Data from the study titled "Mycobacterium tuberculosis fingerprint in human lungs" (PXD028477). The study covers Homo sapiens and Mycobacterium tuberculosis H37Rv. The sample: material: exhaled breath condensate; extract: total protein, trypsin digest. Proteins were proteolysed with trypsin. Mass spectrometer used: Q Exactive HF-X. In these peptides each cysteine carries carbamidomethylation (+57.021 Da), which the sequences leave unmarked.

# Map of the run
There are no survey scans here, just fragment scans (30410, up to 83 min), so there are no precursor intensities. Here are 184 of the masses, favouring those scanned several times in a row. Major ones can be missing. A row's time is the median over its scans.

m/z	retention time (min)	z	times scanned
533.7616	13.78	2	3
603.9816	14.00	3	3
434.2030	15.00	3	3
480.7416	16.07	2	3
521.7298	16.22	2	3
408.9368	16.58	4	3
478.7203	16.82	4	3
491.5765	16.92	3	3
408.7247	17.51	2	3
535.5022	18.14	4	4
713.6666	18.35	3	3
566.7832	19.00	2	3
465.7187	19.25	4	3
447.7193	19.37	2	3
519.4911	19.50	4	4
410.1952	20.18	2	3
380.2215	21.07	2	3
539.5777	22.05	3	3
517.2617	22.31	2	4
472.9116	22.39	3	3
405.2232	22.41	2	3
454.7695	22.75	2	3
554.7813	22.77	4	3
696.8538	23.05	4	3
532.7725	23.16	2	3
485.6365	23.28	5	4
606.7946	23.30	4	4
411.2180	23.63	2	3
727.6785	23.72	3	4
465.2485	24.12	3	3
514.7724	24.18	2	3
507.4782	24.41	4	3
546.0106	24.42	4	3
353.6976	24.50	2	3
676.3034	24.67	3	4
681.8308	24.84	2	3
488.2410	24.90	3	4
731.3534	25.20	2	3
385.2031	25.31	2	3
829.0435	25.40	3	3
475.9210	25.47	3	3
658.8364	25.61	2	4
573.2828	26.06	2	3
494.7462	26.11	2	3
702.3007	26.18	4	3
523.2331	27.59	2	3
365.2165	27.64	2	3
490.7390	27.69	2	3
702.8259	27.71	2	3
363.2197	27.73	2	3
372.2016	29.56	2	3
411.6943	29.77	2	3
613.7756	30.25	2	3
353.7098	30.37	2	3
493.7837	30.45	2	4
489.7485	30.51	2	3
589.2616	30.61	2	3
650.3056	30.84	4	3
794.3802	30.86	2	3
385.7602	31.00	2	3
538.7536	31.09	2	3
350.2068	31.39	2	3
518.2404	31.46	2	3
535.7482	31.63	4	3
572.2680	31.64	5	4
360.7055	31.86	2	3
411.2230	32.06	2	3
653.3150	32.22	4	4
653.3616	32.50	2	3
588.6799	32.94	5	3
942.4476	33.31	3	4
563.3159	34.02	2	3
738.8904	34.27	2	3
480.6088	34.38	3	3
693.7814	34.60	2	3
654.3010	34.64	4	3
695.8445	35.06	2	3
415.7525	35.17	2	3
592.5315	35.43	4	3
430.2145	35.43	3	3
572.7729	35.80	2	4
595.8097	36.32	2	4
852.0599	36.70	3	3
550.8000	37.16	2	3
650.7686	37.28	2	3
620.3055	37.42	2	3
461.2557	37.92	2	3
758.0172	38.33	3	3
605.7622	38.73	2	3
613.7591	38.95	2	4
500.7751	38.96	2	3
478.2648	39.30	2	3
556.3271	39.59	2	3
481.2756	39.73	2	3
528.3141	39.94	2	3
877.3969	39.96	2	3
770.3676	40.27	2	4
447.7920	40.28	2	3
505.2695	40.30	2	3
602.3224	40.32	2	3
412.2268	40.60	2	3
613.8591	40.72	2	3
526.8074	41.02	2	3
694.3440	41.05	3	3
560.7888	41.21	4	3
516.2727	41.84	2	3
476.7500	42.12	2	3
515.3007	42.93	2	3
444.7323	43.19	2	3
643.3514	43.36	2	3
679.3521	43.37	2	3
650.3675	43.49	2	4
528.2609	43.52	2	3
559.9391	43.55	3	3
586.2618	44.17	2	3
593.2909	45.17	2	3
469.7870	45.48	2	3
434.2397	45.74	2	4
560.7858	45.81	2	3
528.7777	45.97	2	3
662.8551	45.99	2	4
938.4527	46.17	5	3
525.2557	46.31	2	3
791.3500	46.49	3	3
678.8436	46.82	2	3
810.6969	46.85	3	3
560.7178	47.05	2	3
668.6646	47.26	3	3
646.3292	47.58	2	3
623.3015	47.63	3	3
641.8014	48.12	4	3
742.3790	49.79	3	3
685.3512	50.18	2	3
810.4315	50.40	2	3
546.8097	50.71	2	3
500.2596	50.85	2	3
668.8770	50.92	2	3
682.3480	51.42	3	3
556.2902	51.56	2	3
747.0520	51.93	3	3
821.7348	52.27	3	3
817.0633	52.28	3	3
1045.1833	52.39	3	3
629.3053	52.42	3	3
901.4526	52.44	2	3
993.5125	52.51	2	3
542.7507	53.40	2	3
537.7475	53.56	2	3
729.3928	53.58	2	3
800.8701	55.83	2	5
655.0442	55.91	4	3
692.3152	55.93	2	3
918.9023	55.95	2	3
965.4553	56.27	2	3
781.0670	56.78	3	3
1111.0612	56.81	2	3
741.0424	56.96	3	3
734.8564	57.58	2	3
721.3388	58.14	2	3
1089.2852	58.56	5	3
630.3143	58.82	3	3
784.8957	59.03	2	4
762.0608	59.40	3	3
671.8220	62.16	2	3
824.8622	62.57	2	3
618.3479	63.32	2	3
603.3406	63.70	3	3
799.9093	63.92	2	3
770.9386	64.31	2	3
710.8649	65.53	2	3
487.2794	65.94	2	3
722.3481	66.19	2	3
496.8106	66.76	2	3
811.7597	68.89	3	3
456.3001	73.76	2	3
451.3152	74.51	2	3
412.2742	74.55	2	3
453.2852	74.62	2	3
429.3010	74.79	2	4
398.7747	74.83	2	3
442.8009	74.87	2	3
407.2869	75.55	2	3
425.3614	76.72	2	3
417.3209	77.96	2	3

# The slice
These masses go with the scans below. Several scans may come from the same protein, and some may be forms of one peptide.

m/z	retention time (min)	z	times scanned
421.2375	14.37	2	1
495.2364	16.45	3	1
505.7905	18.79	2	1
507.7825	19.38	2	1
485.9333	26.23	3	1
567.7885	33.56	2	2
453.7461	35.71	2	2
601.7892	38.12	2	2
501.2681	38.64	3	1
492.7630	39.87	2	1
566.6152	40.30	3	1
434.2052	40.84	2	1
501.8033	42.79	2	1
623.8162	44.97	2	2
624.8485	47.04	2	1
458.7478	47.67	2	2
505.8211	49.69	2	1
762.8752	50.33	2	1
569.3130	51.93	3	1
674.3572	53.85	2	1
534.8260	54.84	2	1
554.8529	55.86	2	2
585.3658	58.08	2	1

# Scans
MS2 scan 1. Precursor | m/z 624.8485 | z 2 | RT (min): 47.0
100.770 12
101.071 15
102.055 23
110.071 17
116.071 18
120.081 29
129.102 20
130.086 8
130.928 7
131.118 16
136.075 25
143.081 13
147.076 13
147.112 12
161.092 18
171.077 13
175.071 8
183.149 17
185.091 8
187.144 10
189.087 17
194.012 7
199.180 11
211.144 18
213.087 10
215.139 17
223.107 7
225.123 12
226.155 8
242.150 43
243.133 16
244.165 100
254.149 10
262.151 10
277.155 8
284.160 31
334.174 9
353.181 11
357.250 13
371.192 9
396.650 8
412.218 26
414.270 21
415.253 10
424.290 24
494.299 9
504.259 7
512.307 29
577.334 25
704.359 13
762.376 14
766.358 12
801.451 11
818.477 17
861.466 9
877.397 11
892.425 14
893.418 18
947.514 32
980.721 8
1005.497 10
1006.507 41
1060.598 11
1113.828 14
Annotated peaks: y1 +K (147.112), y2 +P (244.165), y3 +L (357.250), y4 +G (414.270), y5 +Y (577.334), y7 +QI (818.477), y8 +E (947.514), y9 +L (1060.598), b2 +ST (189.087), b8 (892.425), y1-H2O (129.102), y1-NH3 (130.086), y2-H2O (226.155), y7-NH3 (801.451), b2-H2O (171.077), b3-H2O (284.160), a2 (161.092), internal IYG (334.174), internal LEQ-H2O (353.181), internal LEQ (371.192), Imm-Q (101.071), Imm-E (102.055), Imm-Y (136.075)
Proposed sequence: STLEQIYGLPK (confidence 99%)

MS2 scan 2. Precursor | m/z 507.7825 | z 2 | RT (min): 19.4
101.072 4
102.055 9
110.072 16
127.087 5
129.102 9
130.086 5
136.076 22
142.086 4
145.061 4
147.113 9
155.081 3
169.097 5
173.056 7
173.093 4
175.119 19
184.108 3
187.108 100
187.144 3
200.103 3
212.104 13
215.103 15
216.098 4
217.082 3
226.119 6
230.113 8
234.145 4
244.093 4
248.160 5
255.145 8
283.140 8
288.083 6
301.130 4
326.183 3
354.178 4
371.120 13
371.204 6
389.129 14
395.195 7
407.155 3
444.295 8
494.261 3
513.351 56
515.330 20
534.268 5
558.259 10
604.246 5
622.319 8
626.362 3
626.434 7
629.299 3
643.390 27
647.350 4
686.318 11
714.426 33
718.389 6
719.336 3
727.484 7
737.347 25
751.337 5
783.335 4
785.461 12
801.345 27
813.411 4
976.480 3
Annotated peaks: y1 +R (175.119), y4 +PLK (513.351), y5 +I (626.434), y6 +T (727.484), b2 +DG (173.056), b3 +D (288.083), b4 +T (389.129), b4-H2O (371.120), a2 (145.061)
Proposed sequence: DGDTIPLKR (confidence 99%)
Likely co-fragmented peptide: DVDGAYM[+15.9949]TK (2+), giving y1 (147.113), b2 (215.103), y2 (248.160), y3 (395.195), y4 (558.259), y5 (629.299), y6 (686.318), y7 (801.345)

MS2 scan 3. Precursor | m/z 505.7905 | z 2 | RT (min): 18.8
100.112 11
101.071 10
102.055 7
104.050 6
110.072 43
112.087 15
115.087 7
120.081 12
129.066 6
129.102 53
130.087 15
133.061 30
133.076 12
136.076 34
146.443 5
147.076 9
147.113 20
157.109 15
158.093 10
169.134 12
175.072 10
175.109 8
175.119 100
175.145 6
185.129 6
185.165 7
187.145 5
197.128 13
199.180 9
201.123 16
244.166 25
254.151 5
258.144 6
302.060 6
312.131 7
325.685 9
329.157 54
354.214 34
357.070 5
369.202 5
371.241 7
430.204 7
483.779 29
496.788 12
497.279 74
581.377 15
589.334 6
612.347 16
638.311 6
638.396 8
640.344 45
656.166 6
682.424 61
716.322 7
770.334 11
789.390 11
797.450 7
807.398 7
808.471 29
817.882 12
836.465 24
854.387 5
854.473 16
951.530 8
Annotated peaks: y1 +R (175.119), y3 +PV (371.241), y5 +PL (581.377), y6 +T (682.424), y7 +D (797.450), y8 +G (854.473), b3 +RGD (329.157), b4 +T (430.204), b6 +PL (640.344), b7++ +P (369.202), b8 +V (836.465), y1-H2O (157.109), y1-NH3 (158.093), y3-NH3 (354.214), b3-NH3 (312.131), a6 (612.347), a8 (808.471), precursor-H2O++ (496.788), precursor-NH3++ (497.279), internal PV-CO (169.134), internal PV (197.128), Imm-R-NH3 (112.087)
Proposed sequence: RGDTPLPVR (confidence 99%)

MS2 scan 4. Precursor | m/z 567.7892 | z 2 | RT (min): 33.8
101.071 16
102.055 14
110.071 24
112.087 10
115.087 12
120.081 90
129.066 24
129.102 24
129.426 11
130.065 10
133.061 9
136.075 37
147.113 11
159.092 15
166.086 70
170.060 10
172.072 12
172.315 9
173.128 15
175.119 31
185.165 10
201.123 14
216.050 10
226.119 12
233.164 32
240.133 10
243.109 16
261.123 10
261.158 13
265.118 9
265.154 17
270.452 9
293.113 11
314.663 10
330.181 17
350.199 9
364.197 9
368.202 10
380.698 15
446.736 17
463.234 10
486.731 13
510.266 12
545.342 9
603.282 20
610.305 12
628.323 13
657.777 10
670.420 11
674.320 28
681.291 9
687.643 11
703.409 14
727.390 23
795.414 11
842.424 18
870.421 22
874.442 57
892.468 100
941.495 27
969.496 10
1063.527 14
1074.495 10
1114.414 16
Annotated peaks: y1 +F (166.086), y2 +V (265.154), y6 (795.414), y7 +P (892.468), y7++ (446.736), y9 +GN (1063.527), b2 +AG (129.066), b3 +N (243.109), b6 +PNR (610.305), b8 +PY (870.421), b9 +V (969.496), a2 (101.071), a8 (842.424), a9 (941.495), internal PNR (368.202), internal PNRPY (628.323), internal PNRPYV (727.390), Imm-R-NH3 (112.087), Imm-F (120.081), Imm-Y (136.075)
Proposed sequence: AGNPNRPYVF (confidence 99%)

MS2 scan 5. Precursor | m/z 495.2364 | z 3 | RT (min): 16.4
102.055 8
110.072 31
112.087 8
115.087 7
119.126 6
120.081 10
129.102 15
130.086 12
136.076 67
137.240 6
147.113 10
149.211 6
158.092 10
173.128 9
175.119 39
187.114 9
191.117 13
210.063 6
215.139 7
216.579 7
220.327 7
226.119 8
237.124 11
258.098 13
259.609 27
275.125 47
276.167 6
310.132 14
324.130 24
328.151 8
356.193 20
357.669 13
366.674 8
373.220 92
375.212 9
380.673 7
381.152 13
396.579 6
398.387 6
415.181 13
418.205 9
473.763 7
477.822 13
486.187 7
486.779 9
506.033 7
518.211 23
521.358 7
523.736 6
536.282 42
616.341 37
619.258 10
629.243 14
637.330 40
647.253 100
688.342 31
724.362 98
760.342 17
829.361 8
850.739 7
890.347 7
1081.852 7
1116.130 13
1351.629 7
Annotated peaks: y1 +R (175.119), y2 +T (276.167), y3 +P (373.220), y3++ (187.114), y4 +Y (536.282), y5 +T (637.330), y6 +S (724.362), b2 +HH (275.125), b5 +AGD (518.211), b5++ (259.609), b6 +E (647.253), b6++ (324.130), b7 +I (760.342), b7++ (380.673), y1-NH3 (158.092), y3-NH3 (356.193), b3-H2O (328.151), b6-H2O (629.243), b8-H2O (829.361), b8-H2O++ (415.181), a6 (619.258), internal HAGD (381.152), Imm-E (102.055), Imm-H (110.072), Imm-R-NH3 (112.087), Imm-Y (136.076)
Proposed sequence: HHAGDEISTYPTR (confidence 99%)

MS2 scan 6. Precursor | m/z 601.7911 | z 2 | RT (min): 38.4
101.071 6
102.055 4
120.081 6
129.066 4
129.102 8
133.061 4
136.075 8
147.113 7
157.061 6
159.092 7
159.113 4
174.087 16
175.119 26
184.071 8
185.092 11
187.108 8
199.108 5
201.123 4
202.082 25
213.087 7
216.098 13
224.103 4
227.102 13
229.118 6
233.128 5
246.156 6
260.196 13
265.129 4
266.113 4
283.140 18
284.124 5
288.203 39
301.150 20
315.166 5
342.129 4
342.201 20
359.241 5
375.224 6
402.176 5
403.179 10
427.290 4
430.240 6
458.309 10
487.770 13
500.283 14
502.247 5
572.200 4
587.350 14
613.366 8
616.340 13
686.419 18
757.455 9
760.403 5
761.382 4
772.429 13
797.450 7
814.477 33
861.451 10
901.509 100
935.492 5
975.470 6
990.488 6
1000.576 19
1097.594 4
Annotated peaks: y1 +R (175.119), y2 +I (288.203), y4 +PD (500.283), y5 +I (613.366), y6 +M[+15.9949] (760.403), y7 +T (861.451), y8 +E (990.488), b2 +DP (213.087), b3 +E (342.129), y7-CH4SO (797.450), b5-H2O (572.200), a2 (185.092), Imm-E (102.055)
Proposed sequence: DPETM[+15.9949]IPDIR (confidence 99%)
Likely co-fragmented peptide: NSVSGAVEVLAR (2+), giving b2 (202.082), y2 (246.156), b3 (301.150), y3 (359.241), y4 (458.309), y5 (587.350), y6 (686.419), y7 (757.455), y8 (814.477), y9 (901.509), y10 (1000.576)

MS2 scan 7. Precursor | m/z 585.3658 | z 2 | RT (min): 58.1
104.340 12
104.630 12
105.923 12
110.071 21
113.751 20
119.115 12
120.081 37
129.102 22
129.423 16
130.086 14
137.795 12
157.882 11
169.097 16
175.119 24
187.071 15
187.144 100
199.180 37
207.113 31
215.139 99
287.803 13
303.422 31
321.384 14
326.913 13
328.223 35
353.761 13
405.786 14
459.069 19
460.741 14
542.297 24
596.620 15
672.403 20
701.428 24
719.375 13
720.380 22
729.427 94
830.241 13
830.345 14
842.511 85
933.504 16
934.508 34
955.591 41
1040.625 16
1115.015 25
Annotated peaks: y1 +R (175.119), y6 (672.403), y7 +G (729.427), y8 +L (842.511), y9 +L (955.591), b2 +TL (215.139), b3 +L (328.223), a2 (187.144)
Proposed sequence: TLLLGSPSLLR (confidence 90%)

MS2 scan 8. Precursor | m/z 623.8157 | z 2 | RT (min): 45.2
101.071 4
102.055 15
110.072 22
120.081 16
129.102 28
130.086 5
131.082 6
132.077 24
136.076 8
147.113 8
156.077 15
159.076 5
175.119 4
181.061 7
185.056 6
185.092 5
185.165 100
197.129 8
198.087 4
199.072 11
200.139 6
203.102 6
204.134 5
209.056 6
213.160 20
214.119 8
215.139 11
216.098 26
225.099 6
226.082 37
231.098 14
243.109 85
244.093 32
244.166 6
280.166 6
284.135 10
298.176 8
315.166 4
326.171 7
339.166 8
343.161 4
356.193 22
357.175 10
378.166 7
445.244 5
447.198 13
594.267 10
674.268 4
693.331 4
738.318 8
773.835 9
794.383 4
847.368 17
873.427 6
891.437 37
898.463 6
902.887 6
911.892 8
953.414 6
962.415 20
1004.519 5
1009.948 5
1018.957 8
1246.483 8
Annotated peaks: y1 +H (156.077), y3 +GA (284.135), y4 +Y (447.198), y5 +F (594.267), y6 +V (693.331), y7 +T (794.383), y8 +P (891.437), y9 +I (1004.519), b2 +NQ (243.109), b3 +I (356.193), y8-H2O (873.427), b2-H2O (225.099), b2-NH3 (226.082), b3-NH3 (339.166), internal PTV-H2O (280.166), internal PTV (298.176), internal PTVF (445.244), Imm-Q (101.071), Imm-H (110.072), Imm-F (120.081), Imm-Y (136.076)
Proposed sequence: NQIPTVFYGAH (confidence 99%)

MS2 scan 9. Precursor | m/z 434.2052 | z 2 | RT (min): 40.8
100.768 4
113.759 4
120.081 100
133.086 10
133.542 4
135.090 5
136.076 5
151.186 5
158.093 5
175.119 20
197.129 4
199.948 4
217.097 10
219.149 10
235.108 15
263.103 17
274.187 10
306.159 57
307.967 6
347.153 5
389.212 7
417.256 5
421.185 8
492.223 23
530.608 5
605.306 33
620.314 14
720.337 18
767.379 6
Annotated peaks: y1 +R (175.119), y2 +M (306.159), y3 +D (421.185), y4 +A (492.223), y5 +I (605.306), y6 +D (720.337), b2 +FD (263.103), y1-NH3 (158.093), a2 (235.108), Imm-F (120.081)
Proposed sequence: FDIADMR (confidence 99%)

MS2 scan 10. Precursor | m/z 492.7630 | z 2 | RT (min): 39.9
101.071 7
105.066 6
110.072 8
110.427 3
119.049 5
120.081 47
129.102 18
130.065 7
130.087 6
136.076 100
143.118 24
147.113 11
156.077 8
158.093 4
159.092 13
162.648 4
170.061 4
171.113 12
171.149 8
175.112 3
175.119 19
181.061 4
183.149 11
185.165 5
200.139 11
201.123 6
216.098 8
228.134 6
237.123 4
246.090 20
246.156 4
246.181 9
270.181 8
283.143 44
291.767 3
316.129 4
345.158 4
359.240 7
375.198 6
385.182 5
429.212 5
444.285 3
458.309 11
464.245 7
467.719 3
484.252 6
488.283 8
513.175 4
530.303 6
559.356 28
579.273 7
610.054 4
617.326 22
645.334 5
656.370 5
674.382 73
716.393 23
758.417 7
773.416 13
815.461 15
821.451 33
Annotated peaks: y1 +R (175.119), y2 +A (246.156), y3 +L (359.240), y4 +V (458.309), y5 +T (559.356), y6 +D (674.382), y7 +F (821.451), y1-NH3 (158.093), y6-H2O (656.370), a2 (283.143), precursor-NH3++ (484.252), internal TV (201.123), Imm-F (120.081), Imm-Y (136.076)
Proposed sequence: YFDTVLAR (confidence 99%)

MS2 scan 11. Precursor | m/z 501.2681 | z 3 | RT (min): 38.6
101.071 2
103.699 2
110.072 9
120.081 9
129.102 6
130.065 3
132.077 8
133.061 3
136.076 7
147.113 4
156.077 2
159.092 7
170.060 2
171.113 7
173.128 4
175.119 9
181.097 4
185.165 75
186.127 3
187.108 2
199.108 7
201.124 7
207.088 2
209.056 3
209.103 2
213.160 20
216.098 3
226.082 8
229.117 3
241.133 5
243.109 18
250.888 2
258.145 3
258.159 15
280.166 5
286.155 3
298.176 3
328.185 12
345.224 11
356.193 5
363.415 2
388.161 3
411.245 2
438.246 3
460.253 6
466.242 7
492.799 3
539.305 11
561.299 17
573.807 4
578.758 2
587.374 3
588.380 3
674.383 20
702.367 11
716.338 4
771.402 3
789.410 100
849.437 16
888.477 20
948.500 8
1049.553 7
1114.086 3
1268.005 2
Relative to scan 8, this peptide measures about 255.17 Da heavier. Recurring here: that scan's b2 and b3. Shifted by that mass: that scan's y1 to 411.245 (y3 here), y3 to 539.305 (y5 here), y4 to 702.367 (y6 here), y5 to 849.437 (y7 here), y6 to 948.500 (y8 here).
Annotated peaks: y1 +R (175.119), y3 +HV (411.245), y5 +GA (539.305), y6 +Y (702.367), y7 +F (849.437), y8 +V (948.500), y9 +T (1049.553), y10++ +P (573.807), b2 +NQ (243.109), b3 +I (356.193), y8-NH3++ (466.242), b2-NH3 (226.082), internal PTV-H2O (280.166), internal PTV (298.176), Imm-Q (101.071), Imm-H (110.072), Imm-F (120.081), Imm-Y (136.076)
Proposed sequence: NQIPTVFYGAHVR (confidence 99%)

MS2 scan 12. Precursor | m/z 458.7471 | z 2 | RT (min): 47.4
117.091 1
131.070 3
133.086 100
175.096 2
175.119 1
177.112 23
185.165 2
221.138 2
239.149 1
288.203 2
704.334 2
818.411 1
Annotated peaks: y1 +R (175.119), y2 +L (288.203), y5 +DWD (704.334), a2 (185.165)
Proposed sequence: VLDWDLR (confidence 80%) or none of these (confidence 20%)

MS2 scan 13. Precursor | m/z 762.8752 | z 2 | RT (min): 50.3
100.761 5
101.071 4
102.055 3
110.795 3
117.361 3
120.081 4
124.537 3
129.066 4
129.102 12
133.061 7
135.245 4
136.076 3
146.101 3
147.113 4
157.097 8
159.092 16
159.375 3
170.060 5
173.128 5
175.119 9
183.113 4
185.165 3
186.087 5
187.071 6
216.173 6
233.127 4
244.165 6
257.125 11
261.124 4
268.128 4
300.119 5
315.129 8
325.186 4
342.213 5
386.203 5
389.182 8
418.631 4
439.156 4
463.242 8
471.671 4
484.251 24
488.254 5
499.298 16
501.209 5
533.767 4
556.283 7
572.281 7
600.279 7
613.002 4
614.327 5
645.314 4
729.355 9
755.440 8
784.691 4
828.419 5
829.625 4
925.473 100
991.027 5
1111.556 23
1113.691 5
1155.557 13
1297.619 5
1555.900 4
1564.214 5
Annotated peaks: y1 +R (175.119), y4 +NPL (499.298), y5 +D (614.327), y6 +D (729.355), y7 +V (828.419), y8 +P (925.473), y8++ (463.242), y9 +W (1111.556), y9++ (556.283), y11 +GE (1297.619), b2 +VG (157.097), b6 (600.279), a2 (129.102), a6 (572.281), internal GA-CO (101.071), internal GA (129.066), internal GAG (186.087), internal GE (187.071), internal GAGE (315.129), internal NPL (325.186), Imm-E (102.055), Imm-W (159.092)
Proposed sequence: VGAGEWPVDDNPLR (confidence 99%)

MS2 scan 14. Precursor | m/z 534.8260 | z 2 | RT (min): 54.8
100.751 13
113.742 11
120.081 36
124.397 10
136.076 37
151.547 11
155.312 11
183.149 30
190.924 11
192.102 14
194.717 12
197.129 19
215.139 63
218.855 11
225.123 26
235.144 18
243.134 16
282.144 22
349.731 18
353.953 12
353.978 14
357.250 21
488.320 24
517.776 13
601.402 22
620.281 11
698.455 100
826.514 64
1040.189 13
Annotated peaks: y4 (488.320), y5 +L (601.402), y6 +P (698.455), y6++ (349.731), y8 +GA (826.514), b2 +EI (243.134), b2-H2O (225.123), b3-H2O (282.144), a2 (215.139)
Proposed sequence: EIGAPLLSLR (confidence 85%) or none of these (confidence 15%)

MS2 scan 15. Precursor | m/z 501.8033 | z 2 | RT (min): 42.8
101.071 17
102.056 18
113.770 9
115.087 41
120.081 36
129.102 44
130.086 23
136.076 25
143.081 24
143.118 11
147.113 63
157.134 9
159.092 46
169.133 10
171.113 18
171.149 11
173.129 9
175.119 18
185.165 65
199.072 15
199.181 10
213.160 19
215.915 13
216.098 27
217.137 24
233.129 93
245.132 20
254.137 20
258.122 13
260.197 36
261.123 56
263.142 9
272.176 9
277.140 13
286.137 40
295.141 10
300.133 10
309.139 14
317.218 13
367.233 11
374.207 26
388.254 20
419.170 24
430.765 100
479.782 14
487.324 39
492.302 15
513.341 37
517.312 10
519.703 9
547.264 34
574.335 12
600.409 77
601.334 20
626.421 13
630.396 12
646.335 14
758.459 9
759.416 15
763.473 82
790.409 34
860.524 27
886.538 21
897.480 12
Annotated peaks: y1 +K (147.113), y2 +L (260.197), y4 +GA (388.254), y5 +V (487.324), y6 +L (600.409), y7 +Y (763.473), y8 +P (860.524), y8++ (430.765), b2 +AA (143.081), y1-H2O (129.102), y1-NH3 (130.086), a2 (115.087), internal PYL (374.207), internal PYLVGA (601.334), Imm-Y (136.076)
Proposed sequence: AAPYLVGALK (confidence 99%)
Likely co-fragmented peptide: DRM[+15.9949]PTPYLPVGLK (3+), giving y3 (317.218), b3 (419.170), y5 (513.341), y6 (626.421), y8 (886.538)

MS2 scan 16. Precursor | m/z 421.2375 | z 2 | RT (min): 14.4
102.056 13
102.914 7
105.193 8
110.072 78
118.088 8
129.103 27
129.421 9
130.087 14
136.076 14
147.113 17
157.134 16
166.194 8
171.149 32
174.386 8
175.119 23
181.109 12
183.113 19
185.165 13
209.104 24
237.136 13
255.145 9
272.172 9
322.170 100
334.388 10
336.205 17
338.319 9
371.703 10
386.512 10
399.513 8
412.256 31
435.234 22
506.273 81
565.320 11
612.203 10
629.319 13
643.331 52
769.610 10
Annotated peaks: y1 +R (175.119), y2 +P (272.172), y3 +Y (435.234), y4 +A (506.273), y5 +H (643.331), y5++ (322.170), y6++ +V (371.703), b3 +VVH (336.205), y2-NH3 (255.145), a2 (171.149), internal HA-CO (181.109), internal HA (209.104), internal VH (237.136), Imm-H (110.072), Imm-Y (136.076)
Proposed sequence: VVHAYPR (confidence 99%)

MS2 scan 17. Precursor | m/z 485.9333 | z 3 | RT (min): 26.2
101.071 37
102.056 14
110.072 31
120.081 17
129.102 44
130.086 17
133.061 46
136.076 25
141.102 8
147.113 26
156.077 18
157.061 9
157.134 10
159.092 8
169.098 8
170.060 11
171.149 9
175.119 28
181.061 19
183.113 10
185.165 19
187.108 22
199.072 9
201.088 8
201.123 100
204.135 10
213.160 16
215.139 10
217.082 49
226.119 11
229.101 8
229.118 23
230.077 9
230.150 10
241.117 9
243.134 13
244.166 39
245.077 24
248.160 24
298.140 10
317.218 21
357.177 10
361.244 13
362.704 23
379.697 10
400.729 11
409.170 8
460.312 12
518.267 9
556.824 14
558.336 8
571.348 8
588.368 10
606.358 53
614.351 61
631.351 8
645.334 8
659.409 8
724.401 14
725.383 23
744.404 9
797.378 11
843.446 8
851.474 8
Annotated peaks: y1 +K (147.113), y2 +T (248.160), y3 +L (361.244), y4 +V (460.312), y5 +Q (588.368), y6 +A (659.409), y10++ (556.824), y11++ +V (606.358), b2 +DE (245.077), b7 (797.378), y1-H2O (129.102), y1-NH3 (130.086), y2-H2O (230.150), y5-NH3 (571.348), a2 (217.082), internal PEA (298.140), Imm-Q (101.071), Imm-E (102.056)
Proposed sequence: DEVRPEAAQVLTK (confidence 99%)

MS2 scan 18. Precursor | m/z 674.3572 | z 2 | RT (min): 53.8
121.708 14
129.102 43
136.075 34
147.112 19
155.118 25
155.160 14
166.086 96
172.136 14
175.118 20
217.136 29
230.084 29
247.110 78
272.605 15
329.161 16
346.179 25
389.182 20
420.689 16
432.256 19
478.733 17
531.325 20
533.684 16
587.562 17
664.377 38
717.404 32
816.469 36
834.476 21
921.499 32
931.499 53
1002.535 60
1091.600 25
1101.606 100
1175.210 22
Annotated peaks: y1 +R (175.118), y4 +GSI (432.256), y5 +V (531.325), y6 +W (717.404), y7 +V (816.469), y8 +D (931.499), y9 +A (1002.535), y10 +V (1101.606), b2 +VM[+15.9949] (247.110), b3 +V (346.179)
Proposed sequence: VM[+15.9949]VADVWVGSIR (confidence 99%)

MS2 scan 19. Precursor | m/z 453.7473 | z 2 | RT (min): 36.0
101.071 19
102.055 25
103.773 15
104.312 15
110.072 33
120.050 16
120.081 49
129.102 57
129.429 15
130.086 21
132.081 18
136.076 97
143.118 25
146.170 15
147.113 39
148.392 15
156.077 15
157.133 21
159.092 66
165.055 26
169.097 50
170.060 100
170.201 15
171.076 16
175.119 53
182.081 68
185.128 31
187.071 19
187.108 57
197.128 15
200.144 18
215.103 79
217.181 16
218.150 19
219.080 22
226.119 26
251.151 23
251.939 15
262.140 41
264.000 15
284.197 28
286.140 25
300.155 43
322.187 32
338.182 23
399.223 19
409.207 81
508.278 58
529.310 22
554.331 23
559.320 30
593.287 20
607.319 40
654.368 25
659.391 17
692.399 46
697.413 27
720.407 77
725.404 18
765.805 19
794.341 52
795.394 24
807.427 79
Annotated peaks: y1 +K (147.113), y2 +D (262.140), y3 +F (409.207), y4 +V (508.278), y6 +AI (692.399), y7 +D (807.427), b2 +VD (215.103), b3 +A (286.140), b4 +I (399.223), y1-H2O (129.102), y1-NH3 (130.086), a2 (187.108), internal AIV (284.197), internal DAI (300.155), Imm-F (120.081)
Proposed sequence: VDAIVFDK (confidence 90%)

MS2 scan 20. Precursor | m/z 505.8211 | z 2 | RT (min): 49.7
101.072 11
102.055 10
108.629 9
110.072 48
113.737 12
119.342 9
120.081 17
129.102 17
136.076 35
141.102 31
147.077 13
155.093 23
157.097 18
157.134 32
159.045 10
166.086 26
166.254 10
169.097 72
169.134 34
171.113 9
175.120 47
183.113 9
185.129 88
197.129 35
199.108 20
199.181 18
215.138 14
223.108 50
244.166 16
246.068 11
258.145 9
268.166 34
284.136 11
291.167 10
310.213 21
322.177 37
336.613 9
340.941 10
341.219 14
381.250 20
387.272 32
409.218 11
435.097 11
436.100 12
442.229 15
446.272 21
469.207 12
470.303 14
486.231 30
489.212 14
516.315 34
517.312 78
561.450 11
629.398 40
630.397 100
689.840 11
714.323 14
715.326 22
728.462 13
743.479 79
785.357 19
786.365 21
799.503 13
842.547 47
Annotated peaks: y1 +R (175.120), y4 +GLT (446.272), y5 +A (517.312), y6 +L (630.397), y7 +L (743.479), y8 +V (842.547), y9++ +P (470.303), b2 +AP (169.097), b3 +V (268.166), b4 +L (381.250), a2 (141.102), internal PVL (310.213)
Proposed sequence: APVLLAGLTR (confidence 99%)
Likely co-fragmented peptide: KGDNAPMAVIELVR (3+), giving y3 (387.272), b5 (486.231), y4 (516.315), y5 (629.398), b7 (714.323), b8 (785.357), y7 (799.503)

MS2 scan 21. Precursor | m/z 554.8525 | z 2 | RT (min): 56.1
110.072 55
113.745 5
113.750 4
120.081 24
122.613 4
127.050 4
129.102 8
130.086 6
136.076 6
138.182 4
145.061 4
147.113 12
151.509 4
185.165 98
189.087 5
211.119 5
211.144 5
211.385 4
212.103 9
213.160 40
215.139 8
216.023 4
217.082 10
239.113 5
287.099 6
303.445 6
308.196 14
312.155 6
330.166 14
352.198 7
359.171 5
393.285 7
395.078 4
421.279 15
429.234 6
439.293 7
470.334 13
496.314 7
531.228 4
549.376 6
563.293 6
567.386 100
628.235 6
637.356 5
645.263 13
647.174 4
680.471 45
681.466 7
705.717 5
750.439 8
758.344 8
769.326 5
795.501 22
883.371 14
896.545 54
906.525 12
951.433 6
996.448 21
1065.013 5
Annotated peaks: y1 +K (147.113), y4 +PLI (470.334), y5 +P (567.386), y6 +L (680.471), y7 +D (795.501), y8 +T (896.545), b2 +VL (213.160), b4 +TD (429.234), y1-H2O (129.102), y1-NH3 (130.086), y9-H2O++ (496.314), a2 (185.165), internal TD-CO (189.087), internal LP (211.144), internal LT (215.139), internal TD (217.082), internal LPP (308.196), internal LTD-H2O (312.155), internal LTD (330.166), internal LPPL (421.279)
Proposed sequence: VLTDLPPLIK (confidence 99%)

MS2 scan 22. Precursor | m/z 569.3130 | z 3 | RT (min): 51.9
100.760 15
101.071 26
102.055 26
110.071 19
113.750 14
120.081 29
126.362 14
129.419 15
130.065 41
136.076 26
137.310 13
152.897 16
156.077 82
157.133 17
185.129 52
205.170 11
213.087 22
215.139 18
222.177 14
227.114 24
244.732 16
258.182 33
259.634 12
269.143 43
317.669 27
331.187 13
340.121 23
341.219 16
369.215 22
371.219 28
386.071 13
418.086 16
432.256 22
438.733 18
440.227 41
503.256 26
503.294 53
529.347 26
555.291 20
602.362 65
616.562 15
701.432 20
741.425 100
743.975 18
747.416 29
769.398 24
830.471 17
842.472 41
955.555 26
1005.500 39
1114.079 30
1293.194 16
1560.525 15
Annotated peaks: y4 (432.256), y5 +A (503.294), y6 +V (602.362), y7 +V (701.432), y8 +E (830.471), b4 (440.227), b5++ +P (269.143), b6++ +P (317.669), b7 +I (747.416), b8++ +E (438.733), b9 +E (1005.500), b9++ (503.256), internal VAVA (341.219), Imm-E (102.055)
Proposed sequence: DRPAPPIEEVVAVASR (confidence 99%)

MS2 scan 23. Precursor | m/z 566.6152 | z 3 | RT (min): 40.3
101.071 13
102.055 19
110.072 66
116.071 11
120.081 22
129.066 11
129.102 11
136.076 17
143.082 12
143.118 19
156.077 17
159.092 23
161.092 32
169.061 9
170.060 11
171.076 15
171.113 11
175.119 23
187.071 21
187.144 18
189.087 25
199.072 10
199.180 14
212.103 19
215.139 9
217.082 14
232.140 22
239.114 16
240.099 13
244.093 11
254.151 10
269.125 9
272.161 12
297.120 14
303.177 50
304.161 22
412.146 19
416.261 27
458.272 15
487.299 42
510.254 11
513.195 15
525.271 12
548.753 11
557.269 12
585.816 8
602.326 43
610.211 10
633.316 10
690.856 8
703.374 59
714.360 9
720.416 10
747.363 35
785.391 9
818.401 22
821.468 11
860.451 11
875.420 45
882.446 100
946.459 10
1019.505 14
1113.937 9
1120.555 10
Annotated peaks: y1 +R (175.119), y5 (714.360), y6 +A (785.391), y7 +P (882.446), y8 +H (1019.505), y8++ (510.254), y9 +T (1120.555), y11++ +FL (690.856), b2 +TS (189.087), b2-H2O (171.076), b10-H2O++ (557.269), a2 (161.092), Imm-Q (101.071), Imm-E (102.055), Imm-H (110.072), Imm-F (120.081), Imm-Y (136.076)
Proposed sequence: TSEFLTHPAFTQYR (confidence 99%)
Likely co-fragmented peptide: GLTINLTDER (2+), giving b2 (171.113), b3 (272.161), y2 (304.161), y5 (633.316), y6 (747.363), y7 (860.451)

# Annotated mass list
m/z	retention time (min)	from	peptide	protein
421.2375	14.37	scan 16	VVHAYPR	ctpC
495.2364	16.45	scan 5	HHAGDEISTYPTR	Uncharacterized protein (O53462)
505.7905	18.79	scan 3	RGDTPLPVR	Conserved alanine and glycine and valine rich protein (I6XF31)
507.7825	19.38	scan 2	DGDTIPLKR	lprK
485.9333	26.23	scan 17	DEVRPEAAQVLTK	ctpC
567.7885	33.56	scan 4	AGNPNRPYVF	Rv3722c
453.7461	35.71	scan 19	VDAIVFDK	ctpC
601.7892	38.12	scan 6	DPETM[+15.9949]IPDIR	lprK
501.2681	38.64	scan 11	NQIPTVFYGAHVR	sapM
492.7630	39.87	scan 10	YFDTVLAR	gcvP
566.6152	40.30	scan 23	TSEFLTHPAFTQYR	gcvP
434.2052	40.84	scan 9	FDIADMR	Uncharacterized protein (O53462)
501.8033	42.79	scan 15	AAPYLVGALK	lprK
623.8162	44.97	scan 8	NQIPTVFYGAH	sapM
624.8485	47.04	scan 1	STLEQIYGLPK	sapM
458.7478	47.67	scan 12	VLDWDLR (uncertain)	Probable methyltransferase (Q50584), if the peptide is right
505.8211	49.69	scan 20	APVLLAGLTR	Probable methyltransferase (Q50584)
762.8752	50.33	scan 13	VGAGEWPVDDNPLR	gcvP
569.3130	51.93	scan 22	DRPAPPIEEVVAVASR	mutA
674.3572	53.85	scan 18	VM[+15.9949]VADVWVGSIR	lprK
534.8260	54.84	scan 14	EIGAPLLSLR	Uncharacterized protein (O53462)
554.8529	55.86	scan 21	VLTDLPPLIK	lprK
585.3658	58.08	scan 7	TLLLGSPSLLR	ctpC

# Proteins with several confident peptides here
- Scans 1, 8 and 11: 3 peptides of Phosphatidylinositol-3-phosphatase (sapM, O53361). These scans cover residues 246-258 and 273-283 of its 299 residues.
- Scans 2, 6, 15, 18 and 21: 5 peptides of Possible Mce-family lipoprotein LprK (Mce-family lipoprotein Mce1E) (lprK, O07417). These scans cover residues 70-81, 136-144, 233-242, 293-302 and 360-369 of its 390 residues.
- Scans 5, 9 and 14: 3 peptides of Uncharacterized protein (Rv2016, O53462). These scans cover residues 21-27, 88-100 and 134-143 of its 191 residues.
- Scans 7, 16, 17 and 19: 4 peptides of Manganese-exporting P-type ATPase (ctpC, P9WPT5). These scans cover residues 42-48, 402-409, 487-497 and 538-550 of its 718 residues.
- Scans 10, 13 and 23: 3 peptides of Probable glycine dehydrogenase (decarboxylating) (gcvP, P9WN53). These scans cover residues 384-391, 454-467 and 866-879 of its 941 residues.